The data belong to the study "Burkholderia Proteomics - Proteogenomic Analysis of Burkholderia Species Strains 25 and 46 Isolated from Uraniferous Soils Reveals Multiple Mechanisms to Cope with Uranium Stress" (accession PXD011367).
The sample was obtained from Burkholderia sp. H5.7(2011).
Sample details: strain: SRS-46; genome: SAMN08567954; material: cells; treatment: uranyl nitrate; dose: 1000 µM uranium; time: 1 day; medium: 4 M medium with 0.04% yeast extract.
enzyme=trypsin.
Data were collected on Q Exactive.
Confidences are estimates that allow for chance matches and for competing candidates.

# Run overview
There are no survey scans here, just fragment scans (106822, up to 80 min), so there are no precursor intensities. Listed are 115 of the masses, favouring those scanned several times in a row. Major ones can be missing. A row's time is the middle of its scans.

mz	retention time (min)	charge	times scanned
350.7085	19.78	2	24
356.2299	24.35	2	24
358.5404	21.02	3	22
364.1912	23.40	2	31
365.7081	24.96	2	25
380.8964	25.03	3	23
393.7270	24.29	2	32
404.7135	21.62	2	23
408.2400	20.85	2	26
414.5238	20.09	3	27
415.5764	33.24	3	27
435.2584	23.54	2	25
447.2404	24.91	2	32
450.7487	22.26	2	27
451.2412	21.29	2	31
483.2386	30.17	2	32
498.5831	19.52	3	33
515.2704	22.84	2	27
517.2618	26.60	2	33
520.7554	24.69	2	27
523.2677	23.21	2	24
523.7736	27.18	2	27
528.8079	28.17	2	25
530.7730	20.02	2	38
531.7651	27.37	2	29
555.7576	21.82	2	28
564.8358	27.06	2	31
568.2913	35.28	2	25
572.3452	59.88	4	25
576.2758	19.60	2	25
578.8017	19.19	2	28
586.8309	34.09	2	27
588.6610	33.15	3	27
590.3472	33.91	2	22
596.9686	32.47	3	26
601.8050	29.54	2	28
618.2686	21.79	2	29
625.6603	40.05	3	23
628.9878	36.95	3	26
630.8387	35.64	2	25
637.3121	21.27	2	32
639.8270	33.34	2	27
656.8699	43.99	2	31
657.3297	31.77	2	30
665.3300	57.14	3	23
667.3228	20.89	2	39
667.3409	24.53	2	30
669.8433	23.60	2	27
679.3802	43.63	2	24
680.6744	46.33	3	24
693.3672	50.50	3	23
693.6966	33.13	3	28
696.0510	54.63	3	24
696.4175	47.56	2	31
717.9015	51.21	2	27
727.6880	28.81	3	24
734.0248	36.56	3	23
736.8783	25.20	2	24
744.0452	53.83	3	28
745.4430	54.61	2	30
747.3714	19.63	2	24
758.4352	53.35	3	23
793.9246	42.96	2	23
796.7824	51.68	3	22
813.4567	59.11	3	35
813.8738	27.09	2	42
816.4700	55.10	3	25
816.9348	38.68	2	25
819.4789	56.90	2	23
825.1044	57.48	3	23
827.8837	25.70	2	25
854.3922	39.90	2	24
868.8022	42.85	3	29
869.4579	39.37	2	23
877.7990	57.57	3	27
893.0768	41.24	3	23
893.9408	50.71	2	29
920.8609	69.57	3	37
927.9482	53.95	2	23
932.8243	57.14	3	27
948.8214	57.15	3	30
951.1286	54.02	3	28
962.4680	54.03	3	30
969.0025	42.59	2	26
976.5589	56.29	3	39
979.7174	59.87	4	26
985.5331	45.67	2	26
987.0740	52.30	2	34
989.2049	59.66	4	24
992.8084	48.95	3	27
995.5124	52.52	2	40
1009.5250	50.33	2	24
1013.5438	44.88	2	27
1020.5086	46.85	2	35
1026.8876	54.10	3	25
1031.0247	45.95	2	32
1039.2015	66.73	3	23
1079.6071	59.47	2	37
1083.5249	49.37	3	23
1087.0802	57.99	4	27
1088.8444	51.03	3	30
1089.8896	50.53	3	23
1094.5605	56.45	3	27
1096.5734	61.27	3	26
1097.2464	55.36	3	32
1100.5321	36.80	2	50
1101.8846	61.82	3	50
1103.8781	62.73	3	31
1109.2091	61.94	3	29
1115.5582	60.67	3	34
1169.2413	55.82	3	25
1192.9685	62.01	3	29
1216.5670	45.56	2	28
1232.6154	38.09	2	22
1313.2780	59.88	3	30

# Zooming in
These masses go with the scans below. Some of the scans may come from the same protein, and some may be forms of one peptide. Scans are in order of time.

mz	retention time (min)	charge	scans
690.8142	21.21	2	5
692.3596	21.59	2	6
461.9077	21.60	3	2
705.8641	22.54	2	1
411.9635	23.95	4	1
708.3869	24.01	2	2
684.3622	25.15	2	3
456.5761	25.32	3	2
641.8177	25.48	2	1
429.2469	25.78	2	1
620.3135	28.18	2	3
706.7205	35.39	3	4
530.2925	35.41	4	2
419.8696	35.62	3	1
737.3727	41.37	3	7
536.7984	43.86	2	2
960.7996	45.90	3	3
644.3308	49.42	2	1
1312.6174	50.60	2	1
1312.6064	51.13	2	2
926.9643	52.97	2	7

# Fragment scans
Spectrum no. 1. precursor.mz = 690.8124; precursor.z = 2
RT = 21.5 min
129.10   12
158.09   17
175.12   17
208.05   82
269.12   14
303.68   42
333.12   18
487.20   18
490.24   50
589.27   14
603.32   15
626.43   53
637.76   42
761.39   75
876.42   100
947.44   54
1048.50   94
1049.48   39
Match: unassigned

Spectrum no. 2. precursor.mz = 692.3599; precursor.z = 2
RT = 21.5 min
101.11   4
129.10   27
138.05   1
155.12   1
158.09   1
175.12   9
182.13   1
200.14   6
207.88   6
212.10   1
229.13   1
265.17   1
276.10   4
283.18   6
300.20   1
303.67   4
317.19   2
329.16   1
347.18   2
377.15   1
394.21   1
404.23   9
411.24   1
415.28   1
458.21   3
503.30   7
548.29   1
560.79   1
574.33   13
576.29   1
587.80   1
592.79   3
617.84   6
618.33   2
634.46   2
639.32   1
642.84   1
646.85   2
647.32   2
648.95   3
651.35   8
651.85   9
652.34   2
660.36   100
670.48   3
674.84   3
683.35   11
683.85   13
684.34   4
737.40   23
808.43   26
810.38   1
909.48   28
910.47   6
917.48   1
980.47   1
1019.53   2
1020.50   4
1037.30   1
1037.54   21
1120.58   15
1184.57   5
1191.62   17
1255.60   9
Match: KAM(ox)QTAYAVSAAR
Conf.: 99%
Fragment ions:
mz,ion
101.11,a1
158.09,y1-NH3
175.12,y1
182.13,b2-H2O
200.14,b2
229.13,y2-NH3
276.10,internal M(ox)Q
283.18,b3-CH4SO
317.19,y3
329.16,b3-H2O
347.18,b3
377.15,internal M(ox)QT
404.23,y4
411.24,b4-CH4SO
458.21,b4-NH3
503.30,y5
548.29,a5
560.79,b11-H2O(2+)
574.33,y6
576.29,b5
592.79,y11(2+)
647.32,b6
660.36,precursor-CH4SO(2+)
683.35,precursor-H2O(2+)
683.85,precursor-NH3(2+)
737.40,y7
808.43,y8
810.38,b7
909.48,y9
1019.53,y10-H2O
1020.50,y10-NH3
1037.54,y10
1120.58,y11-CH4SO
1184.57,y11
1191.62,y12-CH4SO
1255.60,y12

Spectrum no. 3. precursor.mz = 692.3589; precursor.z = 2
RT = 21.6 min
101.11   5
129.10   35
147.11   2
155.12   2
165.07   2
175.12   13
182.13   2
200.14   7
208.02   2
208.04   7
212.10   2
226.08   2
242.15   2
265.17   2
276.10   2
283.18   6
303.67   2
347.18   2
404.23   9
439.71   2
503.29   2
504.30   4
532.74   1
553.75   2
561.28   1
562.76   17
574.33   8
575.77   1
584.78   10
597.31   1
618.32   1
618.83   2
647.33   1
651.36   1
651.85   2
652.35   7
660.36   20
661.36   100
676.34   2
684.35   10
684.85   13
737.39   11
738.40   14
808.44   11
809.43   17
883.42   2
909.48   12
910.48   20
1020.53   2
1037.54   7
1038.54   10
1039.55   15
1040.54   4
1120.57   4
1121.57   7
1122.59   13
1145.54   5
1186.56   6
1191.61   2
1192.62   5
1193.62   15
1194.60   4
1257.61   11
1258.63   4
Same precursor as scan 2 and at about the same time. The peaks in common include that scan's y1, y4, y5, y6, y7, y8, y9 and y10.
Match: KAM(ox)QTAYAVSAAR
Conf.: 99%
Fragment ions:
mz,ion
101.11,a1
175.12,y1
182.13,b2-H2O
200.14,b2
283.18,b3-CH4SO
347.18,b3
404.23,y4
503.29,y5
574.33,y6
660.36,precursor-CH4SO(2+)
737.39,y7
808.44,y8
909.48,y9
1037.54,y10
1191.61,y12-CH4SO

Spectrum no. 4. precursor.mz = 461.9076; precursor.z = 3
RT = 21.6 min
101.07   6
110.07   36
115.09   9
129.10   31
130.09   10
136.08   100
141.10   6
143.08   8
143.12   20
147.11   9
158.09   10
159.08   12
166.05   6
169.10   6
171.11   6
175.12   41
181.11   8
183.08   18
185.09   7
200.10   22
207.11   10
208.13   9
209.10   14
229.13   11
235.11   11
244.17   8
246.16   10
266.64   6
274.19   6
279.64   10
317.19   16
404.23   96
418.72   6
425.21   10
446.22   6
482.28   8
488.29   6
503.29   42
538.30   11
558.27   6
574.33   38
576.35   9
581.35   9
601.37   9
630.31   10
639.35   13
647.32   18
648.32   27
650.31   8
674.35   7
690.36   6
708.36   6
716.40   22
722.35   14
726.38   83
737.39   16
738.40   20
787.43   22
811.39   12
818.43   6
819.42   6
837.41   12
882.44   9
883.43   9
Same neutral mass as scan 3, at another charge and at about the same time. Recurring here: scan 3's y1, y4, y5, y6 and y7.
Match: KAM(ox)QTAYAVSAAR
Conf.: 99%
Fragment ions:
mz,ion
101.07,Q immonium
136.08,Y immonium
158.09,y1-NH3
175.12,y1
229.13,y2-NH3
246.16,y2
279.64,b5-H2O(2+)
317.19,y3
404.23,y4
503.29,y5
558.27,b5-H2O
574.33,y6
647.32,b6
737.39,y7

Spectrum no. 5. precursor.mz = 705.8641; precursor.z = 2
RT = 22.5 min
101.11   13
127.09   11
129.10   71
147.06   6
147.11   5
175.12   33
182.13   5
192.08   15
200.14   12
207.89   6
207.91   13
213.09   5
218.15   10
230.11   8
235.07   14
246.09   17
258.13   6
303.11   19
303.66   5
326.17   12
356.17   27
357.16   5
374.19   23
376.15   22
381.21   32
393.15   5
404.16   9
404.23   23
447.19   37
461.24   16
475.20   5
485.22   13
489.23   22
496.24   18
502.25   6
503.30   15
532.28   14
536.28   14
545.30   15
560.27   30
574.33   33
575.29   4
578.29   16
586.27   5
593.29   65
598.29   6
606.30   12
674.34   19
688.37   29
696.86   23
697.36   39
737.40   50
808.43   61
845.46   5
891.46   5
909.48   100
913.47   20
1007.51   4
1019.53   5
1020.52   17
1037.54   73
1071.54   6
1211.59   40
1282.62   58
Match: not identified

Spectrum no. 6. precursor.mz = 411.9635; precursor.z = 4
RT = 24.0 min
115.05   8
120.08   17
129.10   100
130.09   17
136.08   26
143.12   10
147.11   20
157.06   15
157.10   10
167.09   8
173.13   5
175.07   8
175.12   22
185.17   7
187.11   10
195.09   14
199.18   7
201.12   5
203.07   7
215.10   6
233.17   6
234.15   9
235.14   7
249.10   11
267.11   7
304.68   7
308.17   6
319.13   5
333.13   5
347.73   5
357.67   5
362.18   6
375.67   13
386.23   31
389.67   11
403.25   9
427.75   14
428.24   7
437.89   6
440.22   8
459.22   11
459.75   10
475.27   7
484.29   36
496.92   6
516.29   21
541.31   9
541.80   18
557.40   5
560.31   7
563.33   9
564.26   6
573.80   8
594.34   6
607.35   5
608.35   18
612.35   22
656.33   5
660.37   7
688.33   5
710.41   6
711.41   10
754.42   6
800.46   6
Match: GVIGHEM(ox)GHVALGHSK
Conf.: 85%
Fragment ions:
mz,ion
129.10,a2
130.09,y1-NH3
147.11,y1
157.10,b2
234.15,y2
308.17,internal IGH
440.22,y12(3+)
459.22,y13(3+)
496.92,y14(3+)
541.31,y5
594.34,y6-H2O
612.35,y6
656.33,y13-CH4SO(2+)
688.33,y13(2+)
711.41,y7

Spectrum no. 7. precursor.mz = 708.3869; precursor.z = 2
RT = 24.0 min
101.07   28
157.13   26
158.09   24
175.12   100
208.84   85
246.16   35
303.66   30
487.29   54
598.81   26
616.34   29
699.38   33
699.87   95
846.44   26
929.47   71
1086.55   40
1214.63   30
Match: AIQTRTEELQAR
Conf.: 90%
Fragment ions:
mz,ion
101.07,Q immonium
157.13,a2
158.09,y1-NH3
175.12,y1
246.16,y2
487.29,y4
616.34,y5
699.38,precursor-H2O(2+)
699.87,precursor-NH3(2+)
846.44,y7
929.47,b8
1086.55,y9-NH3
1214.63,y10-NH3

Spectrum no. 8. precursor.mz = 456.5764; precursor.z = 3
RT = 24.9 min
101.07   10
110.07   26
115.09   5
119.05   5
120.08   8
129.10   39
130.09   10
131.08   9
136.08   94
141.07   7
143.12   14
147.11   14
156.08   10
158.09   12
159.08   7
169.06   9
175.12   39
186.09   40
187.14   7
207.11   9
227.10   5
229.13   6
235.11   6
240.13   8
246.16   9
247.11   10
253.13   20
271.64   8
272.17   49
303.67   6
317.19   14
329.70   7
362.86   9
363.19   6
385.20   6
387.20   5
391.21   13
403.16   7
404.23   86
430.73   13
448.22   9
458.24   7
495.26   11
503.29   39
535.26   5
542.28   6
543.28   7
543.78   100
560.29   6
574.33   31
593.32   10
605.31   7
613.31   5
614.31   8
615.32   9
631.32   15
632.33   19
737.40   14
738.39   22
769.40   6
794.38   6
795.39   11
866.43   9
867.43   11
Against scan 4, the neutral mass is about 15.99 Da lighter. Shared peaks include that scan's y1, y2, y3, y4, y5, y6 and y7. Shifted by that mass: that scan's b6 to 631.32.
Match: KAMQTAYAVSAAR
Conf.: 99%
Fragment ions:
mz,ion
101.07,Q immonium
136.08,Y immonium
158.09,y1-NH3
175.12,y1
229.13,y2-NH3
246.16,y2
271.64,b5-H2O(2+)
317.19,y3
387.20,y4-NH3
404.23,y4
503.29,y5
542.28,b5-H2O
560.29,b5
574.33,y6
613.31,b6-H2O
631.32,b6
737.40,y7
794.38,b7

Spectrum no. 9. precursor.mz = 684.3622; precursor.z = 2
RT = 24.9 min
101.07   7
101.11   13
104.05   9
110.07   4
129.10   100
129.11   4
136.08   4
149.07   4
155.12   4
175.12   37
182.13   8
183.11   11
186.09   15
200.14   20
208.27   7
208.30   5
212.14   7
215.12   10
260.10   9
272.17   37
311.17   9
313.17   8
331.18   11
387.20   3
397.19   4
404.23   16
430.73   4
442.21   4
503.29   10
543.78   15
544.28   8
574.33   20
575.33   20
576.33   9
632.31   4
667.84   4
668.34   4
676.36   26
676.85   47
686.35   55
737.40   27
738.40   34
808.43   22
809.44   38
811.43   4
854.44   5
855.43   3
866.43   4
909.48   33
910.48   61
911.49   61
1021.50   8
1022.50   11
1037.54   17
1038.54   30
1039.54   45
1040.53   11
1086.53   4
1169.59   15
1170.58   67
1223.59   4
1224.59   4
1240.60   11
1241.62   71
Same neutral mass as scan 8, in a different charge state and at about the same time. Shared peaks include scan 8's y1, y4, y5, y6 and y7.
Match: KAMQTAYAVSAAR
Conf.: 99%
Fragment ions:
mz,ion
101.07,Q immonium
101.11,a1
104.05,M immonium
129.11,R immonium
136.08,Y immonium
175.12,y1
182.13,b2-H2O
183.11,b2-NH3
200.14,b2
313.17,b3-H2O
331.18,b3
387.20,y4-NH3
404.23,y4
442.21,b4-NH3
503.29,y5
574.33,y6
737.40,y7
808.43,y8
909.48,y9
1037.54,y10

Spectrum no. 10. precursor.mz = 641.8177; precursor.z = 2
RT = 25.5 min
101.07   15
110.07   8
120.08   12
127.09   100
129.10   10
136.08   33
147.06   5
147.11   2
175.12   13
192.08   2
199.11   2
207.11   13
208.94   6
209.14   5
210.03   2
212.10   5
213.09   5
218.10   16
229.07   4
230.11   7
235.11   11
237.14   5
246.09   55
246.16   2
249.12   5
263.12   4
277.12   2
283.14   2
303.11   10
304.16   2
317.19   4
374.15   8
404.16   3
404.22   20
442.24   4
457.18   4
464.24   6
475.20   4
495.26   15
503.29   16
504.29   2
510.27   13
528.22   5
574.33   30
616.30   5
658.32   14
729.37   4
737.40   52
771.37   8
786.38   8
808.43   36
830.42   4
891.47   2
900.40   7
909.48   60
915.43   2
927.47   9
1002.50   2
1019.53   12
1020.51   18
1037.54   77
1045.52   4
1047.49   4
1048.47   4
Match: (carb)-AMQTAYAVSAAR
Conf.: 45%
Fragment ions:
mz,ion
101.07,Q immonium
136.08,Y immonium
175.12,y1
207.11,internal AY-CO
212.10,internal QT-H2O
218.10,a2
230.11,internal QT
235.11,internal AY
246.09,b2
246.16,y2
317.19,y3
374.15,b3
404.22,y4
457.18,b4-H2O
475.20,b4
503.29,y5
510.27,y10-H2O(2+)
528.22,b5-H2O
574.33,y6
737.40,y7
808.43,y8
891.47,y9-H2O
909.48,y9
1019.53,y10-H2O
1020.51,y10-NH3
1037.54,y10

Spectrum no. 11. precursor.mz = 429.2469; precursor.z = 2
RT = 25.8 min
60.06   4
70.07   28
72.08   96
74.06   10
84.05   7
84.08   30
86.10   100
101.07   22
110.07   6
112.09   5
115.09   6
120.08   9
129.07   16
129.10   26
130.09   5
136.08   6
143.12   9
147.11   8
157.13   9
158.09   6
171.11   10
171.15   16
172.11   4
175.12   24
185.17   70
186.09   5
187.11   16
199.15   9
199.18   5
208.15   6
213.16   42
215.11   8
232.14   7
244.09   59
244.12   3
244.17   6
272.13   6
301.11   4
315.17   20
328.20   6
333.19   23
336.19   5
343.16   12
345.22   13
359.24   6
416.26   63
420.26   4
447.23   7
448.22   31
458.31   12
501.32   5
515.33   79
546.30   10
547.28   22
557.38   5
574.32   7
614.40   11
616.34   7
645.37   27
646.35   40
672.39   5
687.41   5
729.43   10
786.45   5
Match: AGDVVQLR
Conf.: 99%
Fragment ions:
mz,ion
72.08,V immonium
84.05,Q-NH3 immonium
86.10,L/I immonium
101.07,a2
112.09,R-NH3 immonium
129.07,b2
158.09,y1-NH3
171.15,internal VV-CO
175.12,y1
199.15,internal VV
244.09,b3
272.13,internal GDV
315.17,a4
343.16,b4
416.26,y3
515.33,y4
614.40,y5
729.43,y6
786.45,y7

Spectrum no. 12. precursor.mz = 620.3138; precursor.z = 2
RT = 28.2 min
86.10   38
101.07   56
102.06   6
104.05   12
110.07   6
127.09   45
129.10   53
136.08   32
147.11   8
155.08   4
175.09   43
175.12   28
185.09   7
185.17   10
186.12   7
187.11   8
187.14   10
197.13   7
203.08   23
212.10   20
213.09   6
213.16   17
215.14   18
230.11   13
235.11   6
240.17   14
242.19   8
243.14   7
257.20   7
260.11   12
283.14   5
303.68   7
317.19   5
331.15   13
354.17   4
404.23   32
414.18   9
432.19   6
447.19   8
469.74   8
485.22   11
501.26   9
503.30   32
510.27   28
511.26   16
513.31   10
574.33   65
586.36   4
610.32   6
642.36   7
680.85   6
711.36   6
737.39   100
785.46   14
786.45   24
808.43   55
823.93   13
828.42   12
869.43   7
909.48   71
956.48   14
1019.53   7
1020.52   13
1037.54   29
Compared with scan 8, the neutral mass is about 128.09 Da lighter. Shared peaks include scan 8's y1, y3, y4, y5, y6 and y7. Shifted by that mass: that scan's b5 to 432.19 (b4 here).
Match: AMQTAYAVSAAR
Conf.: 99%
Fragment ions:
mz,ion
101.07,Q immonium
104.05,M immonium
136.08,Y immonium
175.09,a2
175.12,y1
187.11,internal VS
203.08,b2
212.10,internal QT-H2O
230.11,internal QT
235.11,internal AY
260.11,internal MQ
317.19,y3
331.15,b3
404.23,y4
414.18,b4-H2O
432.19,b4
485.22,b5-H2O
503.30,y5
510.27,y10-H2O(2+)
574.33,y6
737.39,y7
808.43,y8
909.48,y9
1019.53,y10-H2O
1020.52,y10-NH3
1037.54,y10

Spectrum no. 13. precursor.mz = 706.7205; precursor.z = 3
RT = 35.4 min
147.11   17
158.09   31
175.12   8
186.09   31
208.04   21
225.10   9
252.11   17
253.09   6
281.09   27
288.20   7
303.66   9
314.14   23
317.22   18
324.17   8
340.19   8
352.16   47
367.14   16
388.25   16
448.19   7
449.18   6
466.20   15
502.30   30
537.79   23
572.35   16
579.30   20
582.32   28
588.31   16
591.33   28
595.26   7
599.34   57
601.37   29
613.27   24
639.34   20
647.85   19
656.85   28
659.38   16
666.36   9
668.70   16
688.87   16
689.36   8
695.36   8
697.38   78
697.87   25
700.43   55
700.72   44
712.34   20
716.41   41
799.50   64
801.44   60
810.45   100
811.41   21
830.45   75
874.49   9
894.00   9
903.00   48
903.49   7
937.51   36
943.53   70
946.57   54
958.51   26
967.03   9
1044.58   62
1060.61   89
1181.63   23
Match: NAQGKPELVHTLNGSGLAVGR
Conf.: 99%
Fragment ions:
mz,ion
158.09,a2
175.12,y1
186.09,b2
314.14,b3
340.19,internal PEL
537.79,b10(2+)
572.35,y6
579.30,b11-H2O(2+)
582.32,y12-H2O(2+)
588.31,b11(2+)
591.33,y12(2+)
659.38,y7
668.70,y20(3+)
700.72,precursor-H2O(3+)
716.41,y8
801.44,y16-H2O(2+)
810.45,y16(2+)
830.45,y9
874.49,y17(2+)
894.00,y18-H2O(2+)
903.00,y18(2+)
937.51,b9
943.53,y10
958.51,y19-NH3(2+)
967.03,y19(2+)
1044.58,y11
1181.63,y12
Further peaks fit a co-eluting peptide: VDHNFVVVNAGLK, 2+, precursor 706.39. Ions: y1 147.11, y3 317.22, b3 352.16, y4 388.25, b4 466.20, y5 502.30, y6 601.37, b5 613.27, y7 700.43, b6 712.34, y8 799.50, b7 811.41, y9 946.57, y10 1060.61

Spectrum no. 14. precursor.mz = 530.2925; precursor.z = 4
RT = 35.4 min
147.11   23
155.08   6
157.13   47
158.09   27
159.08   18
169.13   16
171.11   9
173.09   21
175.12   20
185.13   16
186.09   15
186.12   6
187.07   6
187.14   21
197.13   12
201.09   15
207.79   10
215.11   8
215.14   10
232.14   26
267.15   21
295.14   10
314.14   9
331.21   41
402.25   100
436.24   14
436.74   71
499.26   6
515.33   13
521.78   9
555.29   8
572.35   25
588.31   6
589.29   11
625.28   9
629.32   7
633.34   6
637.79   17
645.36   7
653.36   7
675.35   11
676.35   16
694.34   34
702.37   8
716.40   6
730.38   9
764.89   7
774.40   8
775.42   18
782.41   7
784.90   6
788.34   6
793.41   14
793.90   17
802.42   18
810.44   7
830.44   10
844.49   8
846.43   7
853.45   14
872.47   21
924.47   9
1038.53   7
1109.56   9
Same neutral mass as scan 13, at another charge and at about the same time. Recurring here: scan 13's b2, b3, b11(2+), y1, y6, y8, y9 and y16(2+).
Match: NAQGKPELVHTLNGSGLAVGR
Conf.: 99%
Fragment ions:
mz,ion
158.09,a2
175.12,y1
186.09,b2
215.11,y2-NH3
232.14,y2
314.14,b3
331.21,y3
402.25,y4
499.26,b5
515.33,y5
572.35,y6
588.31,b11(2+)
716.40,y8
730.38,b14(2+)
764.89,b15-H2O(2+)
793.41,b16-H2O(2+)
793.90,b16-NH3(2+)
802.42,b16(2+)
810.44,y16(2+)
830.44,y9

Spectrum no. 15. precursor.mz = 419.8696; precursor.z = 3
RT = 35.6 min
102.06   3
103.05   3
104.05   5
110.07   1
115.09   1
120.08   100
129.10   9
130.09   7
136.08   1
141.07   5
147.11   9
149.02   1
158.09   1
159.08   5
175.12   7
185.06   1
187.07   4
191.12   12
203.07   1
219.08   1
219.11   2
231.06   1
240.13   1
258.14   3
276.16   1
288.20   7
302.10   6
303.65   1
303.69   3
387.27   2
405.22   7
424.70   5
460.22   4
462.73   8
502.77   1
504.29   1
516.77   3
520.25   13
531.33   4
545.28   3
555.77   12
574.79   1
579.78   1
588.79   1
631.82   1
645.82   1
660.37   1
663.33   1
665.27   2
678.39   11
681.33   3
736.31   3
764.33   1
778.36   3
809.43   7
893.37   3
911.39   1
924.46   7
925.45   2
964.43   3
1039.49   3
Match: FADDMFRVEK
Conf.: 99%
Fragment ions:
mz,ion
102.06,E immonium
104.05,M immonium
120.08,F immonium
129.10,y1-H2O
130.09,y1-NH3
147.11,y1
159.08,internal AD-CO
187.07,internal AD
191.12,a2
203.07,internal DD-CO
219.11,b2
231.06,internal DD
258.14,y2-H2O
276.16,y2
302.10,internal ADD
405.22,y6(2+)
462.73,y7(2+)
520.25,y8(2+)
531.33,y4
555.77,y9(2+)
678.39,y5
809.43,y6
924.46,y7
964.43,b8-H2O
1039.49,y8

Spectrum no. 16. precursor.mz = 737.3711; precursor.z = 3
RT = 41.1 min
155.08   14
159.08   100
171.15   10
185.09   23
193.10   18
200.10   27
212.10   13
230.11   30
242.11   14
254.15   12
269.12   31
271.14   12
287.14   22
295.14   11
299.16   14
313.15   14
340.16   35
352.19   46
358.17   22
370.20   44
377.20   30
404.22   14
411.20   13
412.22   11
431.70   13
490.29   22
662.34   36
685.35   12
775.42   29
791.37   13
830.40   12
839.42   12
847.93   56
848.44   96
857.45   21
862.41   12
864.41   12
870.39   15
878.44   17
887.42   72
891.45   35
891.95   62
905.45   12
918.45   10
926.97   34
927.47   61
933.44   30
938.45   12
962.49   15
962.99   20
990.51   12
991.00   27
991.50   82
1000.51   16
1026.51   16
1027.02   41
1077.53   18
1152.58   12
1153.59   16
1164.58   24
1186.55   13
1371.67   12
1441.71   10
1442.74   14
Match: no confident match

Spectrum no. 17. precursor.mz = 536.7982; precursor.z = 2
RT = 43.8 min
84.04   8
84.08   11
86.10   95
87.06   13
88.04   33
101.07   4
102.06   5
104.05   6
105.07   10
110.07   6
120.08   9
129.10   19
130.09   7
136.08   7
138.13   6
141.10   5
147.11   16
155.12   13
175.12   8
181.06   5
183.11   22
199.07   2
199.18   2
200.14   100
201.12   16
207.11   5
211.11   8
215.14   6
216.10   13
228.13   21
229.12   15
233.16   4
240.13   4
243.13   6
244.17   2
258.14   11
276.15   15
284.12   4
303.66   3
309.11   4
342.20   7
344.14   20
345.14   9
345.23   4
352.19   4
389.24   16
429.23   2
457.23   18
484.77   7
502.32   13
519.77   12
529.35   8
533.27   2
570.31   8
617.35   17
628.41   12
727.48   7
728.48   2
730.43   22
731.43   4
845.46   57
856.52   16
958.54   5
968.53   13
Match: NIDLDLLEK
Conf.: 99%
Fragment ions:
mz,ion
84.04,E-H2O immonium
84.08,K-NH3 immonium
86.10,L/I immonium
87.06,a1
88.04,D immonium
102.06,E immonium
129.10,y1-H2O
130.09,y1-NH3
147.11,y1
200.14,a2
201.12,internal ID-CO
211.11,b2-NH3
215.14,internal LE-CO
228.13,b2
229.12,internal ID
243.13,internal LE
258.14,y2-H2O
276.15,y2
342.20,internal IDL
344.14,internal DLD
389.24,y3
457.23,internal IDLD
502.32,y4
617.35,y5
730.43,y6
845.46,y7
958.54,y8

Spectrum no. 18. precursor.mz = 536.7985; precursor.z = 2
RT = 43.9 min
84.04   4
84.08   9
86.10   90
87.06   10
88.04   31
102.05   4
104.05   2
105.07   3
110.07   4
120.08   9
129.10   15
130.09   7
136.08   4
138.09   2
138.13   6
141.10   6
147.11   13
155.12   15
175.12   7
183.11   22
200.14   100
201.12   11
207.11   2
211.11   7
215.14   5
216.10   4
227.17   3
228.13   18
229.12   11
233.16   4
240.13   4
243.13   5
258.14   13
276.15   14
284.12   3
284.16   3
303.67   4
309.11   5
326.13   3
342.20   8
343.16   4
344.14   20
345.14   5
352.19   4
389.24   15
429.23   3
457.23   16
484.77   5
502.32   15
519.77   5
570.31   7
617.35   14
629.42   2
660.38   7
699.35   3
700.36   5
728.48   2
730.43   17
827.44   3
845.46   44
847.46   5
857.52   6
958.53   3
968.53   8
Same precursor as scan 17 and at about the same time. Shared peaks include scan 17's b2, y1, y2, y3, y4, y5, y6 and y7.
Match: NIDLDLLEK
Conf.: 99%
Fragment ions:
mz,ion
84.04,E-H2O immonium
84.08,K-NH3 immonium
86.10,L/I immonium
87.06,a1
88.04,D immonium
102.05,E immonium
129.10,y1-H2O
130.09,y1-NH3
147.11,y1
200.14,a2
201.12,internal ID-CO
211.11,b2-NH3
215.14,internal LE-CO
227.17,internal LL
228.13,b2
229.12,internal ID
243.13,internal LE
258.14,y2-H2O
276.15,y2
326.13,b3-NH3
342.20,internal IDL
343.16,b3
344.14,internal DLD
389.24,y3
457.23,internal IDLD
502.32,y4
617.35,y5
730.43,y6
845.46,y7

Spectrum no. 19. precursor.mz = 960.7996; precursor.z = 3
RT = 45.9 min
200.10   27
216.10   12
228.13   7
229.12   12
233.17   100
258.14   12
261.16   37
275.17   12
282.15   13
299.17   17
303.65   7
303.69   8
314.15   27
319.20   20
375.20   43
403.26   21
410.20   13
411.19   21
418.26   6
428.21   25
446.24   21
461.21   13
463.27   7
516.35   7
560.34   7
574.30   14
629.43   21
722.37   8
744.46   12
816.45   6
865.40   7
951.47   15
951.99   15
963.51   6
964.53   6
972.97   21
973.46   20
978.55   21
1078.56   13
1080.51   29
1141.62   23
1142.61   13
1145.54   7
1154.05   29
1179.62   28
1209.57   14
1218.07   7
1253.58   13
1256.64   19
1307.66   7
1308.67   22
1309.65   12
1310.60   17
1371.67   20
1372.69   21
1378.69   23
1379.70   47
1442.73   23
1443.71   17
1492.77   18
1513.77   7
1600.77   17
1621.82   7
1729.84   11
Match: FINAQFSQSQESAADDYSFDLLKQK
Conf.: 99%
Fragment ions:
mz,ion
216.10,internal SQ
228.13,internal IN
229.12,internal DL
233.17,a2
258.14,y2-NH3
261.16,b2
275.17,y2
314.15,internal NAQ
375.20,b3
403.26,y3
446.24,b4
461.21,internal NAQF
516.35,y4
574.30,b5
629.43,y5
744.46,y6
972.97,y17(2+)
978.55,y8
1080.51,y19(2+)
1141.62,y9
1145.54,y20-NH3(2+)
1154.05,y20(2+)
1209.57,y21-NH3(2+)
1218.07,y21(2+)
1253.58,y22(2+)
1256.64,y10
1310.60,y23(2+)
1371.67,y11
1442.73,y12
1513.77,y13
1600.77,y14
1729.84,y15
Further peaks fit a co-eluting peptide: QAVEIAETNFNAAAAVATK, 2+, precursor 960.00. Ions: b2 200.10, b3 299.17, y3 319.20, b4 428.21, y6 560.34, y9 816.45, y13 1307.66, y14 1378.69

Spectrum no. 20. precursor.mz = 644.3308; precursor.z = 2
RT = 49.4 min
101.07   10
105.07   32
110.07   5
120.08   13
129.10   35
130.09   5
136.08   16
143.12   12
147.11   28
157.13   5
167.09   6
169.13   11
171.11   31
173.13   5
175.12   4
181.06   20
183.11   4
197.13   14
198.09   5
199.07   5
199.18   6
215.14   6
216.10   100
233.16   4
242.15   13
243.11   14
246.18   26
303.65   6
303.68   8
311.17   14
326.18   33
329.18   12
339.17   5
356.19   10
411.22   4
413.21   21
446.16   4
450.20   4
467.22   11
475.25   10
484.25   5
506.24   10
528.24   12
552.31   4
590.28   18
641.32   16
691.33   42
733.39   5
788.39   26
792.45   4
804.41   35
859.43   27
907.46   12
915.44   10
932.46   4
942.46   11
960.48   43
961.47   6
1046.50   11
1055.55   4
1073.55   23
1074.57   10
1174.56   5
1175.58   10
Match: unassigned

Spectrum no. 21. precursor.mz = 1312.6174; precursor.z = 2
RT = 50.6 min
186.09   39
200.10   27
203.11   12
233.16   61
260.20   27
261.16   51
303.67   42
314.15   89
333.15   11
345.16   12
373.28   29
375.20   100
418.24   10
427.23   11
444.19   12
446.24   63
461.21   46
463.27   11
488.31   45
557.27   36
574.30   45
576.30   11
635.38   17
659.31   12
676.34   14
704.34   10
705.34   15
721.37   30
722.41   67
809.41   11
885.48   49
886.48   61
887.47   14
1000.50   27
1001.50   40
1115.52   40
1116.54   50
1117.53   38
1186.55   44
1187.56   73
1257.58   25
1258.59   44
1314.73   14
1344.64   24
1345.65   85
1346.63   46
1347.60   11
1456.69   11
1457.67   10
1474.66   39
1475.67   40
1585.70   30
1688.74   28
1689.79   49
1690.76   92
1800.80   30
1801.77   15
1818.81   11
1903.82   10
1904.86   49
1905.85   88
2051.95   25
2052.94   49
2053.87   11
Relative to scan 19, this peptide measures about 256.16 Da lighter. Recurring here: scan 19's b2, b3, b4 and b5. Shifted by that mass: that scan's y4 to 260.20 (y2 here), y5 to 373.28 (y3 here), y6 to 488.31 (y4 here), y8 to 722.41 (y6 here), y9 to 885.48 (y7 here).
Match: FINAQFSQSQESAADDYSFDLLK
Conf.: 99%
Fragment ions:
mz,ion
233.16,a2
260.20,y2
261.16,b2
314.15,internal NAQ
373.28,y3
375.20,b3
418.24,a4
446.24,b4
461.21,internal NAQF
488.31,y4
557.27,b5-NH3
574.30,b5
635.38,y5
704.34,b6-NH3
721.37,b6
722.41,y6
885.48,y7
1000.50,y8
1115.52,y9
1186.55,y10
1257.58,y11
1344.64,y12
1688.74,y15
1903.82,y17

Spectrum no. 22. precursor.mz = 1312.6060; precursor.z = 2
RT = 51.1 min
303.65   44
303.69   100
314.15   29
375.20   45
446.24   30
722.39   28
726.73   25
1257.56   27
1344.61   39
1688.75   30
The same precursor as scan 21. Shared peaks include scan 21's b3, b4 and y15.
Match: FINAQFSQSQESAADDYSFDLLK
Conf.: 60%
Fragment ions:
mz,ion
314.15,internal NAQ
375.20,b3
446.24,b4
1344.61,y12
1688.75,y15

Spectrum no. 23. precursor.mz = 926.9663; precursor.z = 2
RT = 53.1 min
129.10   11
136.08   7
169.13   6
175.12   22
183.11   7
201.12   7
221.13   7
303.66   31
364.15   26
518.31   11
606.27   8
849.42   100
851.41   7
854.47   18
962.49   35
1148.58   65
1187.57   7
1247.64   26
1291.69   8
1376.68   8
Match: TFDLEVWLPAQNTYR
Conf.: 99%
Fragment ions:
mz,ion
136.08,Y immonium
175.12,y1
221.13,a2
364.15,b3
606.27,b5
849.42,y7
962.49,y8
1148.58,y9
1247.64,y10
1376.68,y11

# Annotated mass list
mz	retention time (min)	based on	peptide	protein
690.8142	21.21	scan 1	unlabelled	-
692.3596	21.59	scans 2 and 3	KAM(ox)QTAYAVSAAR	Peptidase (A0A107YPJ8)
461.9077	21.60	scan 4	KAM(ox)QTAYAVSAAR	Peptidase (A0A107YPJ8)
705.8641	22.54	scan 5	unlabelled	-
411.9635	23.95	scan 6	GVIGHEM(ox)GHVALGHSK	Peptidase (A0A107YPJ8)
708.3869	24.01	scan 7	AIQTRTEELQAR	serS
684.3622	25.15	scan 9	KAMQTAYAVSAAR	Peptidase (A0A107YPJ8)
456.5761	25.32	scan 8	KAMQTAYAVSAAR	Peptidase (A0A107YPJ8)
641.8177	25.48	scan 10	(carb)-AMQTAYAVSAAR (only a guess)	Peptidase (A0A107YPJ8), if the peptide is right
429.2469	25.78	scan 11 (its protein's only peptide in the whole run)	AGDVVQLR	Hemolysin D (A0A2S8II38) (rests on one peptide)
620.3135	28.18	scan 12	AMQTAYAVSAAR	Peptidase (A0A107YPJ8)
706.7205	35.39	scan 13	NAQGKPELVHTLNGSGLAVGR	serS
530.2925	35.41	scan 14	NAQGKPELVHTLNGSGLAVGR	serS
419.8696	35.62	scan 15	FADDMFRVEK	serS
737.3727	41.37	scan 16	unlabelled	-
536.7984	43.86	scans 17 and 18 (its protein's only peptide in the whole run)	NIDLDLLEK	Aminotransferase DegT (A0ABD6PZS4) (rests on one peptide)
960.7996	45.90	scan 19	FINAQFSQSQESAADDYSFDLLKQK	Peptidase (A0A107YPJ8)
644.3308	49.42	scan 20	unlabelled	-
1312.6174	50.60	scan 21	FINAQFSQSQESAADDYSFDLLK	Peptidase (A0A107YPJ8)
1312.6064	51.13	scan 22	FINAQFSQSQESAADDYSFDLLK (uncertain)	Peptidase (A0A107YPJ8), if the peptide is right
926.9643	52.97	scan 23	TFDLEVWLPAQNTYR	serS

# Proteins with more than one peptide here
- Scans 2, 3, 4, 6, 8, 9, 12, 19 and 21: 5 peptides of Peptidase (WL29_15405, A0A107YPJ8, Burkholderia ubonensis). These scans cover residues 130-158 and 183-207 of its 253 residues. Scans 10 and 22 may belong here too.
- Scans 7, 13, 14, 15 and 23: 4 peptides of Serine--tRNA ligase (serS, Q9AEN2, Burkholderia cepacia). These scans cover residues 39-50, 212-221, 338-352 and 374-394 of its 433 residues.